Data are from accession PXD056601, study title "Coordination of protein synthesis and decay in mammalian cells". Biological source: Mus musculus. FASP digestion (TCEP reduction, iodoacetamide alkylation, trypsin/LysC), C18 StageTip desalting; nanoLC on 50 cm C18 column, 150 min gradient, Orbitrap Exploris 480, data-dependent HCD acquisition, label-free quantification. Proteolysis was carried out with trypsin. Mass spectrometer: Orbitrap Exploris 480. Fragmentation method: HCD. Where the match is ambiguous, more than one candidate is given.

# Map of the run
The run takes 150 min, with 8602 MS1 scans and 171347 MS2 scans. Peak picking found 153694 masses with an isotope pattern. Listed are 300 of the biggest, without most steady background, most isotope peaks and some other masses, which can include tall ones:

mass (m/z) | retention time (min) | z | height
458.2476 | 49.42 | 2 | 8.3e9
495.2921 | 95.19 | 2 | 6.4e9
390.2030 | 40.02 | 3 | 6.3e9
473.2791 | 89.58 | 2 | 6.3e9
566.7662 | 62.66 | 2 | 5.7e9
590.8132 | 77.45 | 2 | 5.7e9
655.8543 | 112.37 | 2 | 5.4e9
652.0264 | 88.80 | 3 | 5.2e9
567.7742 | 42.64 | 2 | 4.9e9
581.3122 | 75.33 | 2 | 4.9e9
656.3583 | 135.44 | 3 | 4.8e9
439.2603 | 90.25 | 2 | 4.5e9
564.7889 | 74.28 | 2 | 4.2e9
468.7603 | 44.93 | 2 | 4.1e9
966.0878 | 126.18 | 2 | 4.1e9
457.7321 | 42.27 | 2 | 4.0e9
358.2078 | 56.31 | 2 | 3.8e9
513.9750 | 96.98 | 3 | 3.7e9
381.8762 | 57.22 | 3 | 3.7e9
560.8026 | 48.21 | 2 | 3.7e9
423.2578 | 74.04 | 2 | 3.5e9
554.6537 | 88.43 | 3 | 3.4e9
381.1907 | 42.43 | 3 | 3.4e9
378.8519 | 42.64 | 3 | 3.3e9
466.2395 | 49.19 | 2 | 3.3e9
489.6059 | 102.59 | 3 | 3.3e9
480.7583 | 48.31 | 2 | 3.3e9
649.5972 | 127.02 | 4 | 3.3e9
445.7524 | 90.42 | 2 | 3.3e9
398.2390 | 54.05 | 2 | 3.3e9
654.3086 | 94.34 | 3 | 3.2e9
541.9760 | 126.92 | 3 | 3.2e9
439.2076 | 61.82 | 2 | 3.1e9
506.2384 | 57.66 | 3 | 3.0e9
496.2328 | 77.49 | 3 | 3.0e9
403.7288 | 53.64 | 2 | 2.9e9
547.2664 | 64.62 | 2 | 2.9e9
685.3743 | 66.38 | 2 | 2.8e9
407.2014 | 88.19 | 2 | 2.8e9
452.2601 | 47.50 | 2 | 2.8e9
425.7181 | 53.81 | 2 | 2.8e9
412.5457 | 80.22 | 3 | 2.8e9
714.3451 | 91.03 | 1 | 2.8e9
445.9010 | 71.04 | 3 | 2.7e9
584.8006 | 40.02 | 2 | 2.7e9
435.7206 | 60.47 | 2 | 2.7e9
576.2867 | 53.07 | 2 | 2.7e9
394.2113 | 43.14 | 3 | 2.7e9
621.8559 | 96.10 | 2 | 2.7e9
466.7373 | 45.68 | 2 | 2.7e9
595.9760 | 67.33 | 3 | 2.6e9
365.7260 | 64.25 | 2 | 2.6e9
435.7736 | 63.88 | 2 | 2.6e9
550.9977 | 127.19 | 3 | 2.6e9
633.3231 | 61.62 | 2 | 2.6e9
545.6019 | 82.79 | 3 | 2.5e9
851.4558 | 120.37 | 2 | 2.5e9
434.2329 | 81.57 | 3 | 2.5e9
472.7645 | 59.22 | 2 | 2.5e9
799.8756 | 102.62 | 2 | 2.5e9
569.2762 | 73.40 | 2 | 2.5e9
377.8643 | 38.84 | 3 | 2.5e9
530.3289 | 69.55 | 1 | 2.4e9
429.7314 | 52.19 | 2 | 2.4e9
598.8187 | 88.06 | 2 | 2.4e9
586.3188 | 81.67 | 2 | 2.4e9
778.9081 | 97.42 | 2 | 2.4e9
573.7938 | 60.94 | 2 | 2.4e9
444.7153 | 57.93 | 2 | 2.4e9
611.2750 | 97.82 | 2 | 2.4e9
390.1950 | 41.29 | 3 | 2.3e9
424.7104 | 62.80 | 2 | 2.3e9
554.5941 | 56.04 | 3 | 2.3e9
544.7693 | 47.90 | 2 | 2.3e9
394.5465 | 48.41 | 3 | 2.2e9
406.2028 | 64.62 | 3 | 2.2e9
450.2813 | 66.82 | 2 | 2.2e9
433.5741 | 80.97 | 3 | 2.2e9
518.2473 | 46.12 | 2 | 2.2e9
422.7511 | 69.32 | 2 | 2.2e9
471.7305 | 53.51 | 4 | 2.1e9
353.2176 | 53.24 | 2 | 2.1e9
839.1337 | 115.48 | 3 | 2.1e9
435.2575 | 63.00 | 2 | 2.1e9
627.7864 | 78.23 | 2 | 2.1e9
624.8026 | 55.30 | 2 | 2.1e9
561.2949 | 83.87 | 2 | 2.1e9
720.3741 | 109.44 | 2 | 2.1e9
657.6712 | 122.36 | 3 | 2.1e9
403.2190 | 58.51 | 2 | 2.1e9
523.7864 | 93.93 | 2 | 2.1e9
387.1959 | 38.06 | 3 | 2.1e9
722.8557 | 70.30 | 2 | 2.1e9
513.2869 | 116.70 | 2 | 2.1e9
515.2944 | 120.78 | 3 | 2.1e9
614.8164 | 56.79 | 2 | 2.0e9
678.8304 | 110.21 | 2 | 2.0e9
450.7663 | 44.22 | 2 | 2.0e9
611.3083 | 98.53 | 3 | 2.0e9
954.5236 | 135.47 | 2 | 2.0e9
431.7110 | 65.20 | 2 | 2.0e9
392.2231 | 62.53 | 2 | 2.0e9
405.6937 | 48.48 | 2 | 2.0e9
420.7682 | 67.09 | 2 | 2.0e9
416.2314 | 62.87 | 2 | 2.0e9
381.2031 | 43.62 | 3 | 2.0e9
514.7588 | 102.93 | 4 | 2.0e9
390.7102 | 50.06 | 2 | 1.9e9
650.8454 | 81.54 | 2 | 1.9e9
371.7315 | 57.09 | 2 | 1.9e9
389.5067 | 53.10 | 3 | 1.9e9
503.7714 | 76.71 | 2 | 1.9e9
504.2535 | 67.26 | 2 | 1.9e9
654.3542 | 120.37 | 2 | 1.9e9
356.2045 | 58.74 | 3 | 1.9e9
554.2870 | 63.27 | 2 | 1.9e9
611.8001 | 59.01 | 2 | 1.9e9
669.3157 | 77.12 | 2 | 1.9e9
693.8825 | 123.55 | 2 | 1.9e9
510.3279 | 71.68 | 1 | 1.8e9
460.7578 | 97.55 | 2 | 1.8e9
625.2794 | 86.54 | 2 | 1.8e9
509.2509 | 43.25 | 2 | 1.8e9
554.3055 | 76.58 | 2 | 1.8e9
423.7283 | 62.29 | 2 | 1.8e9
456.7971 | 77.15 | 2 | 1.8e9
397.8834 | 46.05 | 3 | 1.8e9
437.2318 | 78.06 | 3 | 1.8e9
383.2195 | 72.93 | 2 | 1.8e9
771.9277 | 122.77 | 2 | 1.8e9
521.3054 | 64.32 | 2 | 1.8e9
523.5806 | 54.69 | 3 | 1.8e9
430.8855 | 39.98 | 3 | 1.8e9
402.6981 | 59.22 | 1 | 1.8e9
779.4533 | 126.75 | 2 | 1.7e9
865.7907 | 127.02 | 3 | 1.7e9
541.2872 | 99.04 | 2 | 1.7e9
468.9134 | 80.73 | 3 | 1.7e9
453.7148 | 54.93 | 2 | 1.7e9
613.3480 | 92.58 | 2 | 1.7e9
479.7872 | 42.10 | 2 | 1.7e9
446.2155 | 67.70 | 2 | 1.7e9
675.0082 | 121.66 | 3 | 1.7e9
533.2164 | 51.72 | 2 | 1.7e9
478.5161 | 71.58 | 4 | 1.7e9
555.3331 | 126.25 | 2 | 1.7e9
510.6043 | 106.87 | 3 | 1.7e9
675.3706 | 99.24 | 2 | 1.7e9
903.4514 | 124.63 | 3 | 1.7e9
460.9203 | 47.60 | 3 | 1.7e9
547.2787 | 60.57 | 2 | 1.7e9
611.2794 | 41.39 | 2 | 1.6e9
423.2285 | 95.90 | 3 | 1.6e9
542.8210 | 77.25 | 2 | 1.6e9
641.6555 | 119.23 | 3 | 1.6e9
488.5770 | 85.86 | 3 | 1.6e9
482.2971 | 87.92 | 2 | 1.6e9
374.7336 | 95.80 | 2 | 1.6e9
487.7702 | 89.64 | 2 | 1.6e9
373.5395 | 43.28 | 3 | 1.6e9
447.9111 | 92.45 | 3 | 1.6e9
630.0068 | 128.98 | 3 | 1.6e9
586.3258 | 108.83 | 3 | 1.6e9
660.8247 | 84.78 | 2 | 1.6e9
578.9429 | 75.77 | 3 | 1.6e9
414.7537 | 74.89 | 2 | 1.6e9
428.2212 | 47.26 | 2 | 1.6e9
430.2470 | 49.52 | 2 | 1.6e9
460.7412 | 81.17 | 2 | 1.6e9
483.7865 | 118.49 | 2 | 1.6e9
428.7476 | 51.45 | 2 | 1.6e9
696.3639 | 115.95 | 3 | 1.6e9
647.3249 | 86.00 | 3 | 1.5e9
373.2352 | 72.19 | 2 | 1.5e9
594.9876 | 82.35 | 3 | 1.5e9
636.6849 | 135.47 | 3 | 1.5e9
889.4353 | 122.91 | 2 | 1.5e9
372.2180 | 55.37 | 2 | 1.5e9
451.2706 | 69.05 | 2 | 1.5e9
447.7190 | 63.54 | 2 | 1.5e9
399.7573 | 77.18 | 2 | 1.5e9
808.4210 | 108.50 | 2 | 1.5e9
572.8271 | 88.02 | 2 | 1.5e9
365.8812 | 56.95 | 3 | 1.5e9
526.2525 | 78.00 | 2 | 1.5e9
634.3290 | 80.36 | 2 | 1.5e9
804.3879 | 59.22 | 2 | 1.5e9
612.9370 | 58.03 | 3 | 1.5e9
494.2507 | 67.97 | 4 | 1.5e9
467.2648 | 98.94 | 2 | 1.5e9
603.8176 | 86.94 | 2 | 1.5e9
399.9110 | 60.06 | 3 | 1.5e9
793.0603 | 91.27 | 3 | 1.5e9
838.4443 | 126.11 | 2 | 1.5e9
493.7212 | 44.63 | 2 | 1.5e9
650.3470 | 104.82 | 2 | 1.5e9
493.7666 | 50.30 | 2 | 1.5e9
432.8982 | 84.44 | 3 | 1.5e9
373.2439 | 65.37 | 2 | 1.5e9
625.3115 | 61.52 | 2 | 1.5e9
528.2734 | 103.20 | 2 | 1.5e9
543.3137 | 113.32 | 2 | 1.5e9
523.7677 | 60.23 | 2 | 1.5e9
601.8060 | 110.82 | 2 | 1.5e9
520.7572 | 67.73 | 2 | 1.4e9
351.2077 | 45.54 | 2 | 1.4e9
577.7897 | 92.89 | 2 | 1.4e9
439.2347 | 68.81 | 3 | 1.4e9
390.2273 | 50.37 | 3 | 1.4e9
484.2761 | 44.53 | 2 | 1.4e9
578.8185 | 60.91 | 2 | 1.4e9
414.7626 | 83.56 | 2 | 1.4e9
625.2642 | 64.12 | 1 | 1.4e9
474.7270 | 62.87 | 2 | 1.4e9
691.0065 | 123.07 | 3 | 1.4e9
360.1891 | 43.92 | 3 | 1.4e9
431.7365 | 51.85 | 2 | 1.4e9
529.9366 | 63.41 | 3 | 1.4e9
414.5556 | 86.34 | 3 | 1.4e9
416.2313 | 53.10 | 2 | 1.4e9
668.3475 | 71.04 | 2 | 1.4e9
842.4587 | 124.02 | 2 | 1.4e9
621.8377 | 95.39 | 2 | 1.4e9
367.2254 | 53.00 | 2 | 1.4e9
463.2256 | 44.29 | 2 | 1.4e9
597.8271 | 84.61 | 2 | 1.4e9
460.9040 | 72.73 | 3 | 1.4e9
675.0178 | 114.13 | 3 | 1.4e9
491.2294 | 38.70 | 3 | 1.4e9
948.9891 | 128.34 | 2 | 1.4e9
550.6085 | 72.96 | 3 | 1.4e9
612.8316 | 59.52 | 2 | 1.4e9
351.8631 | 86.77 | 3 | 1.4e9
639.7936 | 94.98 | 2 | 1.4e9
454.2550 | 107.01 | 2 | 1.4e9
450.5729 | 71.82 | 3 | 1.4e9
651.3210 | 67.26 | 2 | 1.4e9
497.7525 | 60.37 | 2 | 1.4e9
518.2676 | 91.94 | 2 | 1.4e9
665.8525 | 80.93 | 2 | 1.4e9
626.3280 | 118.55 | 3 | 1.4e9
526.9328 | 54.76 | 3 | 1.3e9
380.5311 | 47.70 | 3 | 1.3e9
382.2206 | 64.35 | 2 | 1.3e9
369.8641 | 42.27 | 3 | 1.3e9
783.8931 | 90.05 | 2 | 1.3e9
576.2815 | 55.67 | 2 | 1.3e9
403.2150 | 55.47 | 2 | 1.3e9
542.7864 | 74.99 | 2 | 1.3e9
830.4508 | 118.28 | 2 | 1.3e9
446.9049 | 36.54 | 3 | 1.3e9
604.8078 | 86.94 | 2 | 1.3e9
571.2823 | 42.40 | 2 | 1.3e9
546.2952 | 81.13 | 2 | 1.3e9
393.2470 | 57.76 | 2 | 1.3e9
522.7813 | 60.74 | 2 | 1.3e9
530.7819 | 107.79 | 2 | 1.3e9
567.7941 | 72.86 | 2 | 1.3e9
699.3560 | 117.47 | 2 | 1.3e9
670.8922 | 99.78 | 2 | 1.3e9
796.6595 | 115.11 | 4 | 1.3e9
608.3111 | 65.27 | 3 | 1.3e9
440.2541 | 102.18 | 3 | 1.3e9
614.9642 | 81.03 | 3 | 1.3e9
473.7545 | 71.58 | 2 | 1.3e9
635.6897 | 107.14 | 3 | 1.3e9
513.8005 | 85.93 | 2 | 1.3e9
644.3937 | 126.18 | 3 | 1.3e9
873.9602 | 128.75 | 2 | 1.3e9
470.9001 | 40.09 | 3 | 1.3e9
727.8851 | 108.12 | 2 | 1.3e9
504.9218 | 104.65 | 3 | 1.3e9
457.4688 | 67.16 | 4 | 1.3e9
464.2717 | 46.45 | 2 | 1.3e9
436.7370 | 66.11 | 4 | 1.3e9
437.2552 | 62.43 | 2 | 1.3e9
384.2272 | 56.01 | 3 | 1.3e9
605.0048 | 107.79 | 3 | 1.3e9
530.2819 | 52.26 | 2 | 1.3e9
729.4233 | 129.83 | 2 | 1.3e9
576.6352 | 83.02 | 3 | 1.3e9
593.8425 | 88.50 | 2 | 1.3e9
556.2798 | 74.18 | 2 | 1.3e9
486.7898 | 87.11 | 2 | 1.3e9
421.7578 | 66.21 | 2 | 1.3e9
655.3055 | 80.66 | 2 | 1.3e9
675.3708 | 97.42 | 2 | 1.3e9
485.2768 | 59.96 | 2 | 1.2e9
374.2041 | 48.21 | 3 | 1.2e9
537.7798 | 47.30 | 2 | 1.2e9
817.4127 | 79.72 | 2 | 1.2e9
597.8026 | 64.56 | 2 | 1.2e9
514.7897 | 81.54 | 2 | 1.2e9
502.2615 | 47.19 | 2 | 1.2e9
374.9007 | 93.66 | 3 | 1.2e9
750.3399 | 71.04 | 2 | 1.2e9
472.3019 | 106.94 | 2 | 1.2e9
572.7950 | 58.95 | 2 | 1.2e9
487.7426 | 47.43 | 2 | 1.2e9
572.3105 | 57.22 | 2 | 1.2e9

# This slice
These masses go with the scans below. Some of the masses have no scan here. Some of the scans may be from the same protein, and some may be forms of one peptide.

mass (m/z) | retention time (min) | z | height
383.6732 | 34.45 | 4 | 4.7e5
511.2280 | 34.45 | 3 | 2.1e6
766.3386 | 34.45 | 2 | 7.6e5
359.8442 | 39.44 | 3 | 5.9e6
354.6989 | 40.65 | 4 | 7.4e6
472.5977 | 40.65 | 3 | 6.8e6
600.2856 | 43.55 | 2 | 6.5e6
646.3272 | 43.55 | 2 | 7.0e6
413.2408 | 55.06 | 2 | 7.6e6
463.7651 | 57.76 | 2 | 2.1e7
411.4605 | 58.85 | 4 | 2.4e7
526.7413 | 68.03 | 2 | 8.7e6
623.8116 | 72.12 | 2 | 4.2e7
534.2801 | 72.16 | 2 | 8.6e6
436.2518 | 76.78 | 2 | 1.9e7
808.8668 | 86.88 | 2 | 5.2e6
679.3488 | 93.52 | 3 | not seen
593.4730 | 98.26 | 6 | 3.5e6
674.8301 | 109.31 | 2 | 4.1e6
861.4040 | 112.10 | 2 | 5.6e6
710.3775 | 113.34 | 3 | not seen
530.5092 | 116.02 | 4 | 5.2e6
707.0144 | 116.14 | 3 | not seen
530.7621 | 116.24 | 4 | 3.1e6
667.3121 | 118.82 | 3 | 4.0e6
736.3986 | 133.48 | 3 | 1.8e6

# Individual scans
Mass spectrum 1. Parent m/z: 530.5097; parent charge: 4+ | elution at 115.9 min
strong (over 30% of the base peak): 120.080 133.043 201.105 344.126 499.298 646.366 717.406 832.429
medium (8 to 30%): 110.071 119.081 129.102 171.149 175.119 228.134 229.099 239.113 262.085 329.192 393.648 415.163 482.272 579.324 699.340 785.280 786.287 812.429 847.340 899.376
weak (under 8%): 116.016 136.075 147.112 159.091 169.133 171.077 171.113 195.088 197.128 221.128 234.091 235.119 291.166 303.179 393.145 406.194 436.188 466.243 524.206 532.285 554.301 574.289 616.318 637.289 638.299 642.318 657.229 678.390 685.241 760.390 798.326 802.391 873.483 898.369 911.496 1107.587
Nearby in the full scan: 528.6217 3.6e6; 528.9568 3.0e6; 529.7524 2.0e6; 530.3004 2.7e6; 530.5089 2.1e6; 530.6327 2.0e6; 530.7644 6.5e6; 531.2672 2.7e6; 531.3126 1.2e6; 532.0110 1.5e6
Peptide call: LDHLHWPVFGDLDNMGPR (toss-up, 60%)
Identified fragments: imm(H) 110.071, imm(F) 120.080, imm(W) 159.091, y1 175.119, y3 329.192, b5 616.318, b6 802.391

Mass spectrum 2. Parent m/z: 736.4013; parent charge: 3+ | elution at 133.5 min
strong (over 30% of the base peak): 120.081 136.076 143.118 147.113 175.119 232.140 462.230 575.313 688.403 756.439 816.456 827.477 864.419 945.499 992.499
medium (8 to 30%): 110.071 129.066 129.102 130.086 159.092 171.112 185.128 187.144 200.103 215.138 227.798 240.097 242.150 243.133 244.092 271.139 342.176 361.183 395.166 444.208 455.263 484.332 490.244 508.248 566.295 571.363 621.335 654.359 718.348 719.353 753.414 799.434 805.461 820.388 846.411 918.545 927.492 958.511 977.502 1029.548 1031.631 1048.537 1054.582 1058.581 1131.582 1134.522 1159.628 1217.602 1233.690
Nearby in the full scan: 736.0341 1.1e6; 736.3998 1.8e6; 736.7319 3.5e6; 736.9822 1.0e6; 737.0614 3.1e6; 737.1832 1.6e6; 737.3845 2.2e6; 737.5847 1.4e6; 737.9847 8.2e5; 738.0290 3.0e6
Peptide call: EQHLLDQLATLEQLLTEGR (very likely, 90%)
Identified fragments: imm(H) 110.071, y1 175.119, int LA 185.128, int TL-CO 187.144, int TL 215.138, y2 232.140, b2-H2O 240.097, int QL 242.150, int LE 243.133, int DQ 244.092, y3 361.183, b3 395.166, y4 462.230, b4-H2O 490.244, b4 508.248, b10-H2O²⁺ 566.295, y5 575.313, b5 621.335, y6 688.403, b6-H2O 718.348, y7-NH3 799.434, y7 816.456, b7-H2O 846.411, b7 864.419, y8-H2O 927.492, y8 945.499, b8 977.502, b9 1048.537, y9 1058.581, b10-H2O 1131.582, y10 1159.628

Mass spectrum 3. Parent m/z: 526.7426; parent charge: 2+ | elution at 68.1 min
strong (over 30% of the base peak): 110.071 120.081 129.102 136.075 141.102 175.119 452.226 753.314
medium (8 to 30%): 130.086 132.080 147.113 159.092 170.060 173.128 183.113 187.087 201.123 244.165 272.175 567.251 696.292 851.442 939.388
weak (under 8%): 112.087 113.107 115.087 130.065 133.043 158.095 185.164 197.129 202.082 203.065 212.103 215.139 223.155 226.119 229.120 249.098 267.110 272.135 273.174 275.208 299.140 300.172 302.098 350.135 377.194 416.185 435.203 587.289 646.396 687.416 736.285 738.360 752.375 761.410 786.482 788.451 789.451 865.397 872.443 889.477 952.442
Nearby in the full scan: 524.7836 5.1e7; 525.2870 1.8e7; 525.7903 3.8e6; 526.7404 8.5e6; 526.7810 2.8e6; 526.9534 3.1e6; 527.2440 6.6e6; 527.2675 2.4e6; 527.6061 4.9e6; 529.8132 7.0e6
Peptide call: LWGEDYNR (near certain, 99%)
Identified fragments: imm(R-NH3) 112.087, imm(Y) 136.075, y1-NH3 158.095, imm(W) 159.092, y1 175.119, y2-NH3 272.135, a2 272.175, b2 300.172, int GED 302.098, y3-NH3 435.203, y3 452.226, y4 567.251, y5 696.292, y6-NH3 736.285, y6 753.314, y7 939.388

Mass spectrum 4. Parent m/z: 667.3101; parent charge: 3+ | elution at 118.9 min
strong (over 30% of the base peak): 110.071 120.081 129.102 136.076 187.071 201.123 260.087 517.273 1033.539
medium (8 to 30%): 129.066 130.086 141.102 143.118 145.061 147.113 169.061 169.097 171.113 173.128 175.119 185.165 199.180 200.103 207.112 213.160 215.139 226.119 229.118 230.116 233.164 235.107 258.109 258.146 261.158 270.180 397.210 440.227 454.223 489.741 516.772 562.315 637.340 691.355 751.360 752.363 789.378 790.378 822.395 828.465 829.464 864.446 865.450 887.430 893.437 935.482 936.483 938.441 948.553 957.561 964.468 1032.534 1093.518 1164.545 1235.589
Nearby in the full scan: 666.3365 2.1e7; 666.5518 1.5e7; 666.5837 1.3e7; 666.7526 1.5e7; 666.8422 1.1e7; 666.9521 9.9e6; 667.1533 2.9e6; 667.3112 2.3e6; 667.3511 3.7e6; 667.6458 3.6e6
Peptide call: SGDLYTQAAEAAMEAMKGR (near certain, 99%)
Identified fragments: imm(Y) 136.076, b2 145.061, y1 175.119, b3 260.087, y5 562.315, y6 691.355, y7 822.395, y8 893.437, y9 964.468, y10 1093.518, y11 1164.545, y12 1235.589

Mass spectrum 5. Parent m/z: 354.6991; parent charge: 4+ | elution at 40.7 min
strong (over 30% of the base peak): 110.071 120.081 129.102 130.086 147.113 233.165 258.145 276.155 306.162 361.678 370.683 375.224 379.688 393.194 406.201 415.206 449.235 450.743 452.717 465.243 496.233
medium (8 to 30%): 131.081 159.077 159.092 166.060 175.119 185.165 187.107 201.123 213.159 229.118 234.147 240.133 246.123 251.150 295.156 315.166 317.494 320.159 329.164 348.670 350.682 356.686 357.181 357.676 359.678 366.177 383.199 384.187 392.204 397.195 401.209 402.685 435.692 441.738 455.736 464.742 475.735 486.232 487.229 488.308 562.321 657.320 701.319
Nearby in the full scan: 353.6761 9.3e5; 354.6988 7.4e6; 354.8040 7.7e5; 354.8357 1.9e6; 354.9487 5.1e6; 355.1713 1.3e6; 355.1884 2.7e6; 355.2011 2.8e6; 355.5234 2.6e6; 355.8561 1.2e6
Peptide call: EHRPHTAVLVEK (near certain, 99%)
Identified fragments: imm(H) 110.071, y1-H2O 129.102, y1-NH3 130.086, y1 147.113, y2-H2O 258.145, y2 276.155, b5-H2O²⁺ 320.159, b5²⁺ 329.164, b6-H2O²⁺ 370.683, y3 375.224, b6²⁺ 379.688, b7-H2O²⁺ 406.201, b7²⁺ 415.206, b8-H2O²⁺ 455.736, b8²⁺ 464.742, y4 488.308, b5 657.320

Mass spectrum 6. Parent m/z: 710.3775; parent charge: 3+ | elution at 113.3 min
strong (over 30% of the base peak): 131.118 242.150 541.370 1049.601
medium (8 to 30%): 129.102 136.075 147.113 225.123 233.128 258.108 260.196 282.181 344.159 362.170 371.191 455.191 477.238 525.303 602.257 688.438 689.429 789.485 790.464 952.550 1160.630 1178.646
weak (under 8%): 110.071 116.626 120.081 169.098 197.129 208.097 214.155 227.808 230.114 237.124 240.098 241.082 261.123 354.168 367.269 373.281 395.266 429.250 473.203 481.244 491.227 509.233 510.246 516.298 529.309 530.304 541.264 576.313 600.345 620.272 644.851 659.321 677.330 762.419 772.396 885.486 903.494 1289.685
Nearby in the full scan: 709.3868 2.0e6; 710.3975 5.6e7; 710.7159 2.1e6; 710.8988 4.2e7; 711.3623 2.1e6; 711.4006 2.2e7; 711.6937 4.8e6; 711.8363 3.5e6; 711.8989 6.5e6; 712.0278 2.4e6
Peptide call: unknown
Several fragments fit a peptide of similar m/z: IQEPYTFPAILK (2+, m/z 710.40): y1 147.113, b2 242.150, y2 260.196, b3 371.191, y3 373.281, y5 541.370, y6 688.438, y7 789.485, y8 952.550, y9 1049.601, y10 1178.646

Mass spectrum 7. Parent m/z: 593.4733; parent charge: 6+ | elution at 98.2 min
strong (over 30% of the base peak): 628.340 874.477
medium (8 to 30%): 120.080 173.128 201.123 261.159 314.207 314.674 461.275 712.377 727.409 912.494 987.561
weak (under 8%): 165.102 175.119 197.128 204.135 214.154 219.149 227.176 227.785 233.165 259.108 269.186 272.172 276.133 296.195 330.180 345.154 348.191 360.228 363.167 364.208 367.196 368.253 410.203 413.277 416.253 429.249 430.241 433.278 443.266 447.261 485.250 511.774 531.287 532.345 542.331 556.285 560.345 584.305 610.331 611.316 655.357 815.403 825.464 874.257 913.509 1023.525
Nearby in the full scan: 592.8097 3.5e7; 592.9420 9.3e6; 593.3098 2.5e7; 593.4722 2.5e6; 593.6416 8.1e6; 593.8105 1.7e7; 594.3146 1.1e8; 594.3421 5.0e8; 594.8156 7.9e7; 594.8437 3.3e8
Peptide call: none found
Several fragments fit a peptide of similar m/z: SILFVPTSAPR (2+, m/z 594.34): y1 175.119, b2 201.123, y2 272.172, b3 314.207, y4 430.241, b4 461.275, y5 531.287, b5 560.345, y6 628.340, y7 727.409, y8 874.477, y9 987.561

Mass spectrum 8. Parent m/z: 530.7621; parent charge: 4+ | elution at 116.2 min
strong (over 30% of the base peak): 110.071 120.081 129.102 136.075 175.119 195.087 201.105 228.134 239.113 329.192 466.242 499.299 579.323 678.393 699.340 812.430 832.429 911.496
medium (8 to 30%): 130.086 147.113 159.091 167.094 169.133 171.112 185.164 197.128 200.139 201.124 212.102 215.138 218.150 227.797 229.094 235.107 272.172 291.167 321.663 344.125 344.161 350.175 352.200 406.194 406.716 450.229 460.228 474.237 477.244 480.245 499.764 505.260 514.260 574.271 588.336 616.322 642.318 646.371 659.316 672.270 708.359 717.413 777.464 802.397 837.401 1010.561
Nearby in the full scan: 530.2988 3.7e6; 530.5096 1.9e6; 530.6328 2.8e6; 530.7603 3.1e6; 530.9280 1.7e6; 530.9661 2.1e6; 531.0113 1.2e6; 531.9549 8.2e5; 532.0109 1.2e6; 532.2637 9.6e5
Peptide call: LDHLHWPVFGDLDNMGPR as its M+1 isotope (near certain, 99%)
Identified fragments: imm(H) 110.071, imm(F) 120.081, imm(W) 159.091, y1 175.119, a2 201.124, y2 272.172, y3 329.192, b7²⁺ 450.229, y4 460.228, b8²⁺ 499.764, y5 574.271, b5 616.322, b11²⁺ 659.316, y6-NH3 672.270, b6 802.397

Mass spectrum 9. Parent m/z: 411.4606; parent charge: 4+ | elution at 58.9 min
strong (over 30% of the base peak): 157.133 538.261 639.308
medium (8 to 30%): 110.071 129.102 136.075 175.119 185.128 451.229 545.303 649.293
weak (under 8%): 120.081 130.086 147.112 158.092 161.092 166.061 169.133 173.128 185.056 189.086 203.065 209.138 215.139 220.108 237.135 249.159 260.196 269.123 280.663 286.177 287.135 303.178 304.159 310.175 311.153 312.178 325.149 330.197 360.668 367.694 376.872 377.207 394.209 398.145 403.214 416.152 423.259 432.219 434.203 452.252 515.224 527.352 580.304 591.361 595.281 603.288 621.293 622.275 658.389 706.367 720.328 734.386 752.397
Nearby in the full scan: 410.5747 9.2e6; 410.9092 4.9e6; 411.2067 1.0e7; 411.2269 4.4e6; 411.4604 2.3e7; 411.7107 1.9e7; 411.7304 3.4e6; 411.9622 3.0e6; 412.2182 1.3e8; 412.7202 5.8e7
Peptide call: VHYDPEKDVHIYK (very likely, 90%)
Identified fragments: imm(H) 110.071, y1-H2O 129.102, y1-NH3 130.086, imm(Y) 136.075, y1 147.112, a2 209.138, b2 237.135, y4²⁺ 280.663, y2 310.175, y5²⁺ 330.197, y9³⁺ 376.872, y9³⁺ iso1 377.207, y3 423.259, b4 515.224

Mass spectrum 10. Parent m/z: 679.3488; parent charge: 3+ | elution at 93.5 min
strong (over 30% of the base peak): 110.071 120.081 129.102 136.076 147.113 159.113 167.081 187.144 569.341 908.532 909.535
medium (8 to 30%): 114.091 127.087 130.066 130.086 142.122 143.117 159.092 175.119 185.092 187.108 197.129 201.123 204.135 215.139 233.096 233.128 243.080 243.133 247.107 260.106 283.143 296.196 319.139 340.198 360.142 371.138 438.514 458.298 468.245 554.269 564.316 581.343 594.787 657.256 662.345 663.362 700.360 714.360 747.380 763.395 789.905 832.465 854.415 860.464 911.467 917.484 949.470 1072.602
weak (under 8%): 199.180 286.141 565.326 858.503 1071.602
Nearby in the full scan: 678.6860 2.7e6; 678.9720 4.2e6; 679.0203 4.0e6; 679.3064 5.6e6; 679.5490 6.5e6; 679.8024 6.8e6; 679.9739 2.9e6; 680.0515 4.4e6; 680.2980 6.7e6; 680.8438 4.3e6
Peptide call: DRPGQPLFHLEHYIEGK (very likely, 90%)
Identified fragments: imm(H) 110.071, imm(F) 120.081, y1-H2O 129.102, y1-NH3 130.086, imm(Y) 136.076, y1 147.113, y2-NH3 187.108, y2 204.135, b5 554.269, b12²⁺ 714.360, b7-NH3 747.380, b8 911.467

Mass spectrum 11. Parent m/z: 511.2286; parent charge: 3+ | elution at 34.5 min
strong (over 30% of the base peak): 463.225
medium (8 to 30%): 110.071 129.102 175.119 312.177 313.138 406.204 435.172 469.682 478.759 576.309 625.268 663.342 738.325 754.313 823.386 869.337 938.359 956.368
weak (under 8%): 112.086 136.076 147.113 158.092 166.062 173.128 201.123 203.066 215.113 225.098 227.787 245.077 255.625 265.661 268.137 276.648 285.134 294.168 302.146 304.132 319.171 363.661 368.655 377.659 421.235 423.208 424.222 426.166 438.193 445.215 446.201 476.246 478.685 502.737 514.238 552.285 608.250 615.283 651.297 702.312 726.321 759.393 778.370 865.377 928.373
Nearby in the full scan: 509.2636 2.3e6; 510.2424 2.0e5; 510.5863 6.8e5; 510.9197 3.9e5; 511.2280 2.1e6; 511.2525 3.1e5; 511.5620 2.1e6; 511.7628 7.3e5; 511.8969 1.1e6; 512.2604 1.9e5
Peptide call: RHESDEDSLGSSGR (near certain, 99%)
Identified fragments: imm(H) 110.071, imm(R-NH3) 112.086, y1-NH3 158.092, int SL-CO 173.128, y1 175.119, int SL 201.123, int SD 203.066, y2-NH3 215.113, int DE 245.077, b4²⁺ 255.625, b2 294.168, y3-NH3 302.146, b5-H2O²⁺ 304.132, b5²⁺ 313.138, y3 319.171, b6-H2O²⁺ 368.655, b6²⁺ 377.659, y4 406.204, b3 423.208, b7-H2O²⁺ 426.166, b7²⁺ 435.172, y5-H2O 445.215, y5-NH3 446.201, y5 463.225, b8-H2O²⁺ 469.682, b8²⁺ 478.685, y6 576.309, b5 625.268, y7 663.342, a6 726.321, b6 754.313, y8 778.370, b7 869.337, a8 928.373, b8-H2O 938.359, b8 956.368
Apparently also in the isolation window: KGTHQLYSTSHDR (3+, m/z 510.59): y4 514.238, b5 552.285, y5 615.283, y6 702.312, y7 865.377

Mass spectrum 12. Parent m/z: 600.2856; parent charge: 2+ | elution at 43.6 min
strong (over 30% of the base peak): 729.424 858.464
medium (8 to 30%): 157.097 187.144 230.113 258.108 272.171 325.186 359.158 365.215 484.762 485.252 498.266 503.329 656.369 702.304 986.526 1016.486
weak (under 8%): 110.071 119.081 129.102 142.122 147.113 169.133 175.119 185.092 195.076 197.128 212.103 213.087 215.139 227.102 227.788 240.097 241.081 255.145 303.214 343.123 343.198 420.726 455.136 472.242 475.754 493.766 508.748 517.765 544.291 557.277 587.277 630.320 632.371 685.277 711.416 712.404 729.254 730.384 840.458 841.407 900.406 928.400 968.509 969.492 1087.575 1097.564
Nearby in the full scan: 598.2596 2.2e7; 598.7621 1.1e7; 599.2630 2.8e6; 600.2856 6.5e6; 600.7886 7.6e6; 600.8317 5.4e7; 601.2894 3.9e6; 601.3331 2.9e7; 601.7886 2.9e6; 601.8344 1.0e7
Peptide call: RSDLDDPEPR (near certain, 99%)
Identified fragments: y1 175.119, y2-NH3 255.145, y2 272.171, y4 498.266, b5 587.277, b6-NH3 685.277, b6 702.304, y7 841.407, a8 900.406, b8 928.400
Apparently also in the isolation window: LTQEPESIRK (2+, m/z 600.83): y1 147.113, b2 215.139, y2 303.214, b3 343.198, b4 472.242, y4 503.329, y5 632.371, y6 729.424, y7 858.464, y8 986.526, y9 1087.575

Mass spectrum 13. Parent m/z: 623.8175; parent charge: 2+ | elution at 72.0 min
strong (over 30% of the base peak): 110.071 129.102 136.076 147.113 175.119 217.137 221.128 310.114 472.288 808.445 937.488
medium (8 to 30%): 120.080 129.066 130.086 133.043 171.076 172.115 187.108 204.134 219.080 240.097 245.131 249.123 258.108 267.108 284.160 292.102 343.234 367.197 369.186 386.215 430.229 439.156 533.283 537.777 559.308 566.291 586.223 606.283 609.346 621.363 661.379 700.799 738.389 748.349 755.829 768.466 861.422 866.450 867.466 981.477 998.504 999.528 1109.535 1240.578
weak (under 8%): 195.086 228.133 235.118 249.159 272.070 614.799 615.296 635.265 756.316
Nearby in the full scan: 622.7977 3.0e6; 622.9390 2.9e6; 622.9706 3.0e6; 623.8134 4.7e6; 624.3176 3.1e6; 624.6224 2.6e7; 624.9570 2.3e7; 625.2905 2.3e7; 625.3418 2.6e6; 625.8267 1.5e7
Peptide call: TFMALNHGLDK (very likely, 90%)
Identified fragments: imm(H) 110.071, imm(F) 120.080, y1-H2O 129.102, y1-NH3 130.086, y1 147.113, a2 221.128, b2 249.123, parent-H2O²⁺ 614.799, parent-NH3²⁺ 615.296, y8 867.466, y9-NH3 981.477, y9 998.504
Apparently also in the isolation window: MLVQC[+57.0215]MQDQEHPSIR (3+, m/z 624.62): y1 175.119, b2 245.131, y4 472.288, y5 609.346, y6 738.389, y7 866.450, y9 1109.535, y10 1240.578

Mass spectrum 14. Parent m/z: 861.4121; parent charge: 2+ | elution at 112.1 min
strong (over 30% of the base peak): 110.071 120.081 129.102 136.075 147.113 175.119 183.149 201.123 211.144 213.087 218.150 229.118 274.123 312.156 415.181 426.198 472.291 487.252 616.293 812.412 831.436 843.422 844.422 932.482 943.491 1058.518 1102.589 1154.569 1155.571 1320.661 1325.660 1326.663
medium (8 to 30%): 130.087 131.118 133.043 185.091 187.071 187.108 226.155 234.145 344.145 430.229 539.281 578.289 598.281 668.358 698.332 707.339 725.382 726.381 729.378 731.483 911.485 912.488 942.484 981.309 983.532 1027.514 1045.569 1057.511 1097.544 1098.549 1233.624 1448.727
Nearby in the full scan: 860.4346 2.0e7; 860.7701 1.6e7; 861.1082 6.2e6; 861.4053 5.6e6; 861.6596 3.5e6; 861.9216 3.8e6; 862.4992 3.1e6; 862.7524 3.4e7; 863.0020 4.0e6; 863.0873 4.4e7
Peptide call: IC[+57.0215]QSMGLTPFDLSPR (very likely, 90%)
Identified fragments: imm(F) 120.081, imm(C(cam)) 133.043, y1 175.119, b2 274.123, y4 472.291, y7 831.436, y8 932.482, y9 1045.569, y10 1102.589, y11 1233.624, y12 1320.661, y13 1448.727

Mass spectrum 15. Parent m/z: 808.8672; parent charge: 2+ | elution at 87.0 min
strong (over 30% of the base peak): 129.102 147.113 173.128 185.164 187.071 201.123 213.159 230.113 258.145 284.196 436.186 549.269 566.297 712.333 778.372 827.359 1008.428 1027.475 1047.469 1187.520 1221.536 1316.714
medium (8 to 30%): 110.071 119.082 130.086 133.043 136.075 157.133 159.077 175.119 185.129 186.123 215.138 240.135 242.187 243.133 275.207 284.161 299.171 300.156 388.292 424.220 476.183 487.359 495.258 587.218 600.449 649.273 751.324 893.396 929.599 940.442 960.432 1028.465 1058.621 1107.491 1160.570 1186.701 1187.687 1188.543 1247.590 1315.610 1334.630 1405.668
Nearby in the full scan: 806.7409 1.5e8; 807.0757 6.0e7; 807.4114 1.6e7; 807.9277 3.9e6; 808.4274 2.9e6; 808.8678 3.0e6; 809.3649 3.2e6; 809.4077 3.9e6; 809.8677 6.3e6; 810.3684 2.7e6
Peptide call: SLTQC[+57.0215]SLDYIC[+57.0215]EK (near certain, 99%)
Identified fragments: y1-H2O 129.102, y1-NH3 130.086, imm(C(cam)) 133.043, imm(Y) 136.075, y1 147.113, a2 173.128, b2 201.123, y2-H2O 258.145, b3-H2O 284.161, y3 436.186, int C[+57.0215]SLD 476.183, y4 549.269, y5 712.333, y6 827.359, y7 940.442, y8 1027.475
Apparently also in the isolation window: VIAINVDDPDAANYK (2+, m/z 809.41): b2 213.159, b3 284.196, y3 424.220, y4 495.258, y5 566.297, y7 778.372, y8 893.396, y9 1008.428, y10 1107.491, y11 1221.536

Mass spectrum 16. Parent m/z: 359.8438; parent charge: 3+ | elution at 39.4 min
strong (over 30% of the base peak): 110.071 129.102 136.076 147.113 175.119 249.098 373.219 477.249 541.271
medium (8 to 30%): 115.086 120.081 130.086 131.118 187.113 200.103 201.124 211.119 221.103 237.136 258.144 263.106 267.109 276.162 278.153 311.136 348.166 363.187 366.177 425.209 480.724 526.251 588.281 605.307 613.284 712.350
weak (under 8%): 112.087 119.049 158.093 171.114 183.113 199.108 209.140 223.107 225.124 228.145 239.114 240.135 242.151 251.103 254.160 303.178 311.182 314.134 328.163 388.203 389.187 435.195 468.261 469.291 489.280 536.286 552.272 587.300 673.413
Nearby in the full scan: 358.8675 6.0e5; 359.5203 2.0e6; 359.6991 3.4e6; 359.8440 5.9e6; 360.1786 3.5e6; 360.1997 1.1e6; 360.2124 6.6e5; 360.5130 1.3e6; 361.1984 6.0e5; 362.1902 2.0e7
Peptide call: VEHVSYSEK (near certain, 99%)
Identified fragments: imm(H) 110.071, y1-H2O 129.102, y1-NH3 130.086, imm(Y) 136.076, y1 147.113, a2 201.124, y2-H2O 258.144, b3-H2O 348.166, y3 363.187, b3 366.177, y7²⁺ 425.209, y8-H2O²⁺ 480.724, y4 526.251, b5 552.272, y5 613.284, y6 712.350

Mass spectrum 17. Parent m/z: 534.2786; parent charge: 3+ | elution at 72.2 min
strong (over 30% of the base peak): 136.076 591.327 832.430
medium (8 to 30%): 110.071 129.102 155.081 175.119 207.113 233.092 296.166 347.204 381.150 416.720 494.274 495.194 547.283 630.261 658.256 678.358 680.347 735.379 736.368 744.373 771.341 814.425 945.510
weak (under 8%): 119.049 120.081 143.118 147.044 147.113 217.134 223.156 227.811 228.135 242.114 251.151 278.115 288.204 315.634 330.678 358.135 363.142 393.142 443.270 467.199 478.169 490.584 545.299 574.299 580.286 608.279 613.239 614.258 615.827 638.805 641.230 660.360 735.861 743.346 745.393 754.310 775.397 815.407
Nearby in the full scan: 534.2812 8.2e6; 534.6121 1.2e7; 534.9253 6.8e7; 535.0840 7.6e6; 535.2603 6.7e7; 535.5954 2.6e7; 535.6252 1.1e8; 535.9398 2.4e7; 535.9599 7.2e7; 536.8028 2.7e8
Peptide call: IQEETDRLAQELR (very likely, 85%)
Identified fragments: y1 175.119, y2 288.204, y7²⁺ 443.270, y4 545.299, y10²⁺ 615.827, y11²⁺ 680.347, y12-H2O²⁺ 735.379, y12-NH3²⁺ 735.861, y12-NH3²⁺ iso1 736.368, y12²⁺ 744.373
Apparently also in the isolation window: YNDQHIPGSPFTAR (3+, m/z 534.92): b2 278.115, y3 347.204, b3 393.142, y4 494.274, y5 591.327, b5 658.256, y6 678.358, b6 771.341, y8 832.430, y9 945.510

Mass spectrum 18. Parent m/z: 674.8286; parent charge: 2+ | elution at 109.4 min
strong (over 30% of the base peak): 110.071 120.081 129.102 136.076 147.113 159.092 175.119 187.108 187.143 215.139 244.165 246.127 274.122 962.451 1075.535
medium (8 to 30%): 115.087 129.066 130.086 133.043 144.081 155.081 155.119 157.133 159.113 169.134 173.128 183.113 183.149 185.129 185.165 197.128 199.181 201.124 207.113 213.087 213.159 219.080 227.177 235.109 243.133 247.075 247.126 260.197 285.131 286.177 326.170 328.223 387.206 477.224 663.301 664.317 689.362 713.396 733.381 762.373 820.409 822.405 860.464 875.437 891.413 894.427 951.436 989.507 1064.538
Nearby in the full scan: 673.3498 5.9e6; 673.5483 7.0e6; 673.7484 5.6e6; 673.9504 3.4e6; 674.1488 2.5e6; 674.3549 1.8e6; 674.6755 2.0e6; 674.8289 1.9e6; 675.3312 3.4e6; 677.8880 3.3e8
Peptide call: C[+57.0215]LIAEVWC[+57.0215]AAR (near certain, 99%)
Identified fragments: a1 133.043, imm(W) 159.092, y1 175.119, a2 246.127, b2 274.122, b3 387.206, y4 477.224, y5 663.301, y6 762.373, y7 891.413, y8 962.451, y9 1075.535

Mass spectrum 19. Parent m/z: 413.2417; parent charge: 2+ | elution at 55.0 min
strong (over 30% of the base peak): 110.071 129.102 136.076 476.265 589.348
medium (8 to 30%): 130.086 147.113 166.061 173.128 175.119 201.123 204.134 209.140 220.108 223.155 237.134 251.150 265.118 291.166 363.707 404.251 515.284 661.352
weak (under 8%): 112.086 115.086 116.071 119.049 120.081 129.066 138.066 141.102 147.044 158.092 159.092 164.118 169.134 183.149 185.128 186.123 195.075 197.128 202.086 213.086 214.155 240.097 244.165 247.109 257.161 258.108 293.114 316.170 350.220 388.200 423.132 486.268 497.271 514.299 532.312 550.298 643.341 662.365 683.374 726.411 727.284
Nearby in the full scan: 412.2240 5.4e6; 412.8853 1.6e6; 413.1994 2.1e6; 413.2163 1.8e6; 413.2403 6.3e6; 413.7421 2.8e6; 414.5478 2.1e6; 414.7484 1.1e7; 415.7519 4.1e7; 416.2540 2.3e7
Peptide call: VHLAMVR (very likely, 90%)
Identified fragments: imm(H) 110.071, imm(R-NH3) 112.086, y1-NH3 158.092, y1 175.119, a2 209.140, b2 237.134, y2-NH3 257.161, int LAM 316.170, b3 350.220, y6²⁺ 363.707, y3-NH3 388.200, y4 476.265, y5 589.348, y6 726.411

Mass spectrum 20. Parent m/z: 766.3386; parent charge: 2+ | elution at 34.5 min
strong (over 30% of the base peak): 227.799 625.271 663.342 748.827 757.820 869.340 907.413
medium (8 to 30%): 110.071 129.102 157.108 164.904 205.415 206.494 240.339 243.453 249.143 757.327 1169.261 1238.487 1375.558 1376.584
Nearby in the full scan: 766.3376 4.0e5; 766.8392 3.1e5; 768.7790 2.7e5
Same neutral mass as scan 11, at another charge and at about the same time. Recurring here: scan 11's b5, b7 and y7.
Peptide call: RHESDEDSLGSSGR (toss-up, 60%)
Identified fragments: imm(H) 110.071, y1-H2O 157.108, b5 625.271, y7 663.342, b7 869.340, y9 907.413

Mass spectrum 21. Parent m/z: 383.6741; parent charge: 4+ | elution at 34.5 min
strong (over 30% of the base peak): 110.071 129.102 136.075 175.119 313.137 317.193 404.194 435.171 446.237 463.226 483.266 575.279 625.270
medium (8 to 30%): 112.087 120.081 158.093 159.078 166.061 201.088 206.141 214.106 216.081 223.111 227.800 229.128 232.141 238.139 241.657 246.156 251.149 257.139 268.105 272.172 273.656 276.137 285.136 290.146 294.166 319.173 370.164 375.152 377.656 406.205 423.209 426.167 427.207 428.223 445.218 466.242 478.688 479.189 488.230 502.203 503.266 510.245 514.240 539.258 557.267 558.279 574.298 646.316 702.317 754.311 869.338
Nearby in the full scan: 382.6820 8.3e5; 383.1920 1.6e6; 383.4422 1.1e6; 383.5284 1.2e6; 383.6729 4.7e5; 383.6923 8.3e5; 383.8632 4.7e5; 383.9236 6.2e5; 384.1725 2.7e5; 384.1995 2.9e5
The same neutral mass as scan 11, in a different charge state and at about the same time. The peaks in common include that scan's b6²⁺, b7, b7²⁺, b8²⁺, y1, y3, y4 and y5.
Peptide call: RHESDEDSLGSSGR (near certain, 99%)
Identified fragments: imm(H) 110.071, imm(R-NH3) 112.087, y1-NH3 158.093, y1 175.119, y5-H2O²⁺ 223.111, y2 232.141, b2 294.166, b5²⁺ 313.137, y3 319.173, b6²⁺ 377.656, y4 406.205, b3 423.209, b7-H2O²⁺ 426.167, b7²⁺ 435.171, y5-H2O 445.218, y5 463.226, b8²⁺ 478.688, b4 510.245, b5 625.270, y7-NH3 646.316, b6 754.311, b7 869.338
Apparently also in the isolation window: M[+15.9949]KQVAEEAAR (3+, m/z 383.53): y2 246.156, b2 276.137, y3 317.193, b3 404.194, y4 446.237, b4 503.266, b5 574.298, y5 575.279

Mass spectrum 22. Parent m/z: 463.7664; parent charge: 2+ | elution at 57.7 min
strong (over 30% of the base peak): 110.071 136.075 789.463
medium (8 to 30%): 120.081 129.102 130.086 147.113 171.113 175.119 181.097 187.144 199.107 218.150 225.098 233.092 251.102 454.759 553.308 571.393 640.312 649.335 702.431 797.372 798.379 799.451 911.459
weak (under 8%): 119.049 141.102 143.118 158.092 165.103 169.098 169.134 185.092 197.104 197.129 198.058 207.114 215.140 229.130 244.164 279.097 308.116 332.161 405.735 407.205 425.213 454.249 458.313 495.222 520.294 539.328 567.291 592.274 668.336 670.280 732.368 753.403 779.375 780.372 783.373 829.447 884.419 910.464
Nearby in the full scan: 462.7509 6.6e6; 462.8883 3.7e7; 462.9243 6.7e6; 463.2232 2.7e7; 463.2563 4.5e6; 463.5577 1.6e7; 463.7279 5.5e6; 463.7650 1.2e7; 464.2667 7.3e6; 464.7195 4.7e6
Peptide call: HSMILVAR (near certain, 99%)
Identified fragments: imm(H) 110.071, y1-NH3 158.092, y1 175.119, a2 197.104, b2 225.098, y2-NH3 229.130, int SMI 332.161, parent-H2O²⁺ 454.759, y4 458.313, y5 571.393, y6 702.431, y7 789.463
Apparently also in the isolation window: YDPTIEDSYRK (3+, m/z 462.89): y1 147.113, b2 279.097, y4 553.308, y5 668.336, y6 797.372, y7 910.464

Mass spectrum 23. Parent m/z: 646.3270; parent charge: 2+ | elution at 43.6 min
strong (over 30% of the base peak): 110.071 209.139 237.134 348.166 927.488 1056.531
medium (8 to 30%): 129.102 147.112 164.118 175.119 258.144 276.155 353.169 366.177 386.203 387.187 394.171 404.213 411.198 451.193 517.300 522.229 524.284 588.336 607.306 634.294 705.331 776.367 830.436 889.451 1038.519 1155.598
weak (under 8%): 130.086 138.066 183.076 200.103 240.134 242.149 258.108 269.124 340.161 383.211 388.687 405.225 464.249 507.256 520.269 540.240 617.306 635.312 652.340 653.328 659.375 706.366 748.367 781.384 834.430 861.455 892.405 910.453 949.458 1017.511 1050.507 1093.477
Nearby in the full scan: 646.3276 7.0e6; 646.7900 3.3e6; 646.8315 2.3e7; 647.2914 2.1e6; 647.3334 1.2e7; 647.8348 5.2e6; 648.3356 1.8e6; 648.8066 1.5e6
Peptide call: AGLTDQVSHHAR (near certain, 99%)
Identified fragments: imm(H) 110.071, y1 175.119, b3 242.149, y3 383.211, y4 520.269, y5 607.306, y6 706.366, y7 834.430, b9-NH3 892.405, y8 949.458, y9 1050.507

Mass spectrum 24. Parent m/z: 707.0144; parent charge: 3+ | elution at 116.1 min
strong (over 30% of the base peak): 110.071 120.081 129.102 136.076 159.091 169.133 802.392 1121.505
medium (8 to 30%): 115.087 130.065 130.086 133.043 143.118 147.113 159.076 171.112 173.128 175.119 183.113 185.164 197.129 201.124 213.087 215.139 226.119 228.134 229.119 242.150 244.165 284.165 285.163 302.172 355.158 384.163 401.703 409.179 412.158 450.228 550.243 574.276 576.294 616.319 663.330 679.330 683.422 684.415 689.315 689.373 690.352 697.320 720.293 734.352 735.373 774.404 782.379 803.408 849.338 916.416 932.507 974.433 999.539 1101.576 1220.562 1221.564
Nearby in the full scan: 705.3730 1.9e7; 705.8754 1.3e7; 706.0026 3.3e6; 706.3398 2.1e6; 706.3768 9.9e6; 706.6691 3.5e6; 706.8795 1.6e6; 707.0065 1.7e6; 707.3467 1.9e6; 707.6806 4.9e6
Peptide call: LDHLHWPVFGDLDNMGPR (very likely, 90%)
Identified fragments: imm(H) 110.071, imm(F) 120.081, imm(W) 159.091, y1 175.119, a2 201.124, b2 229.119, b6²⁺ 401.703, b7²⁺ 450.228, y5 574.276, b5 616.319, a6 774.404, b6 802.392, y9 974.433, y10 1121.505, y11 1220.562, y11 iso1 1221.564

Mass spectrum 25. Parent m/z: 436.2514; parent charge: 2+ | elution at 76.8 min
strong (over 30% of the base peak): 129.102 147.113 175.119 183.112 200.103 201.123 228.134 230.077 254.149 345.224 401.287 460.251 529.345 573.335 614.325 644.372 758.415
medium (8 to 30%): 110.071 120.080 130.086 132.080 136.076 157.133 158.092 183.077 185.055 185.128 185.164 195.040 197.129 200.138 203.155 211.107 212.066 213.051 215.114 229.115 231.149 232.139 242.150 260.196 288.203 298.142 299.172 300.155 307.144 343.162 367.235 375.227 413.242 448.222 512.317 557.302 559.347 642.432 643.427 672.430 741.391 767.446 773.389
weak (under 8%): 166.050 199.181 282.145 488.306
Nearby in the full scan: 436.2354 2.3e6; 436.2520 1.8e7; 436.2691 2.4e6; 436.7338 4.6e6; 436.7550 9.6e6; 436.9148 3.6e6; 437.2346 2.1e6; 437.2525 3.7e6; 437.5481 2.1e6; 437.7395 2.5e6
Peptide call: LNALDLGR (near certain, 99%)
Identified fragments: y1-NH3 158.092, y1 175.119, a2 200.138, b2-NH3 211.107, y2-NH3 215.114, b2 228.134, y2 232.139, b3-NH3 282.145, b3 299.172, int ALD 300.155, y3 345.224, int ALDL 413.242, y4 460.251, y5 573.335, y6 644.372, y7-NH3 741.391, y7 758.415

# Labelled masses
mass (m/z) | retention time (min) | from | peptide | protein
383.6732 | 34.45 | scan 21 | RHESDEDSLGSSGR | Eef2k
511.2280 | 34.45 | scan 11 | RHESDEDSLGSSGR | Eef2k
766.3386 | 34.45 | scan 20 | RHESDEDSLGSSGR (uncertain) | Eef2k, if the peptide is right
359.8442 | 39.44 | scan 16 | VEHVSYSEK | Ston1
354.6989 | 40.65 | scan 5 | EHRPHTAVLVEK | Trim26
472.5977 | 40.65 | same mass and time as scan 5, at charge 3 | EHRPHTAVLVEK | Trim26
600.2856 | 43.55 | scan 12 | RSDLDDPEPR | Eef2k
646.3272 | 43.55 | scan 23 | AGLTDQVSHHAR | Atl2
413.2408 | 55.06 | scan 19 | VHLAMVR | Eef2k
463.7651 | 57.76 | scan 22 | HSMILVAR | Eef2k
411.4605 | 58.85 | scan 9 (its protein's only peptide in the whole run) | VHYDPEKDVHIYK | Mettl21A (rests on one peptide)
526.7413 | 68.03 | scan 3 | LWGEDYNR | Eef2k
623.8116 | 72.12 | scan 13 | TFMALNHGLDK | Stim1
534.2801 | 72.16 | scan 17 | IQEETDRLAQELR | Tcirg1
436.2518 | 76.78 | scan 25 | LNALDLGR | Eef2k
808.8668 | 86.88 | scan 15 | SLTQC[+57.0215]SLDYIC[+57.0215]EK | Ston1
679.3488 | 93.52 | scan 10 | DRPGQPLFHLEHYIEGK | Eef2k
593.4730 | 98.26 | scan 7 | not assigned | -
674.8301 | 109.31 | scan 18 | C[+57.0215]LIAEVWC[+57.0215]AAR | Tcirg1
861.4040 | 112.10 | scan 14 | IC[+57.0215]QSMGLTPFDLSPR | Eef2k
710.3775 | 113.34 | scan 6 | not assigned | -
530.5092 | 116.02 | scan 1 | LDHLHWPVFGDLDNMGPR (uncertain) | Eef2k, if the peptide is right
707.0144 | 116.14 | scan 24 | LDHLHWPVFGDLDNMGPR | Eef2k
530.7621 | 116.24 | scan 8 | LDHLHWPVFGDLDNMGPR as its M+1 isotope | Eef2k
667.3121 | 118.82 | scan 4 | SGDLYTQAAEAAMEAMKGR | Eef2k
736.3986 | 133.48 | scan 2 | EQHLLDQLATLEQLLTEGR | Trim26

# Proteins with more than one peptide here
- Scans 2 and 5: 2 peptides of Tripartite motif-containing protein 26 (Trim26, Q99PN3). These scans cover residues 129-140 and 203-221 of its 545 residues.
- Scans 3, 4, 8, 10, 11, 12, 14, 19, 21, 22, 24 and 25: 10 peptides of Eukaryotic elongation factor 2 kinase (Eef2k, O08796). These scans cover residues 192-199, 218-234, 316-330, 406-423, 447-456, 466-479, 508-515, 525-531, 610-617 and 688-706 of its 724 residues. Scans 1 and 20 may belong here too.
- Scans 15 and 16: 2 peptides of Stonin-1 (Ston1, Q8CDJ8). These scans cover residues 215-227 and 343-351 of its 730 residues.
- Scans 17 and 18: 2 peptides of V-type proton ATPase subunit a (Tcirg1, Q91W06). These scans cover residues 97-109 and 318-328 of its 834 residues.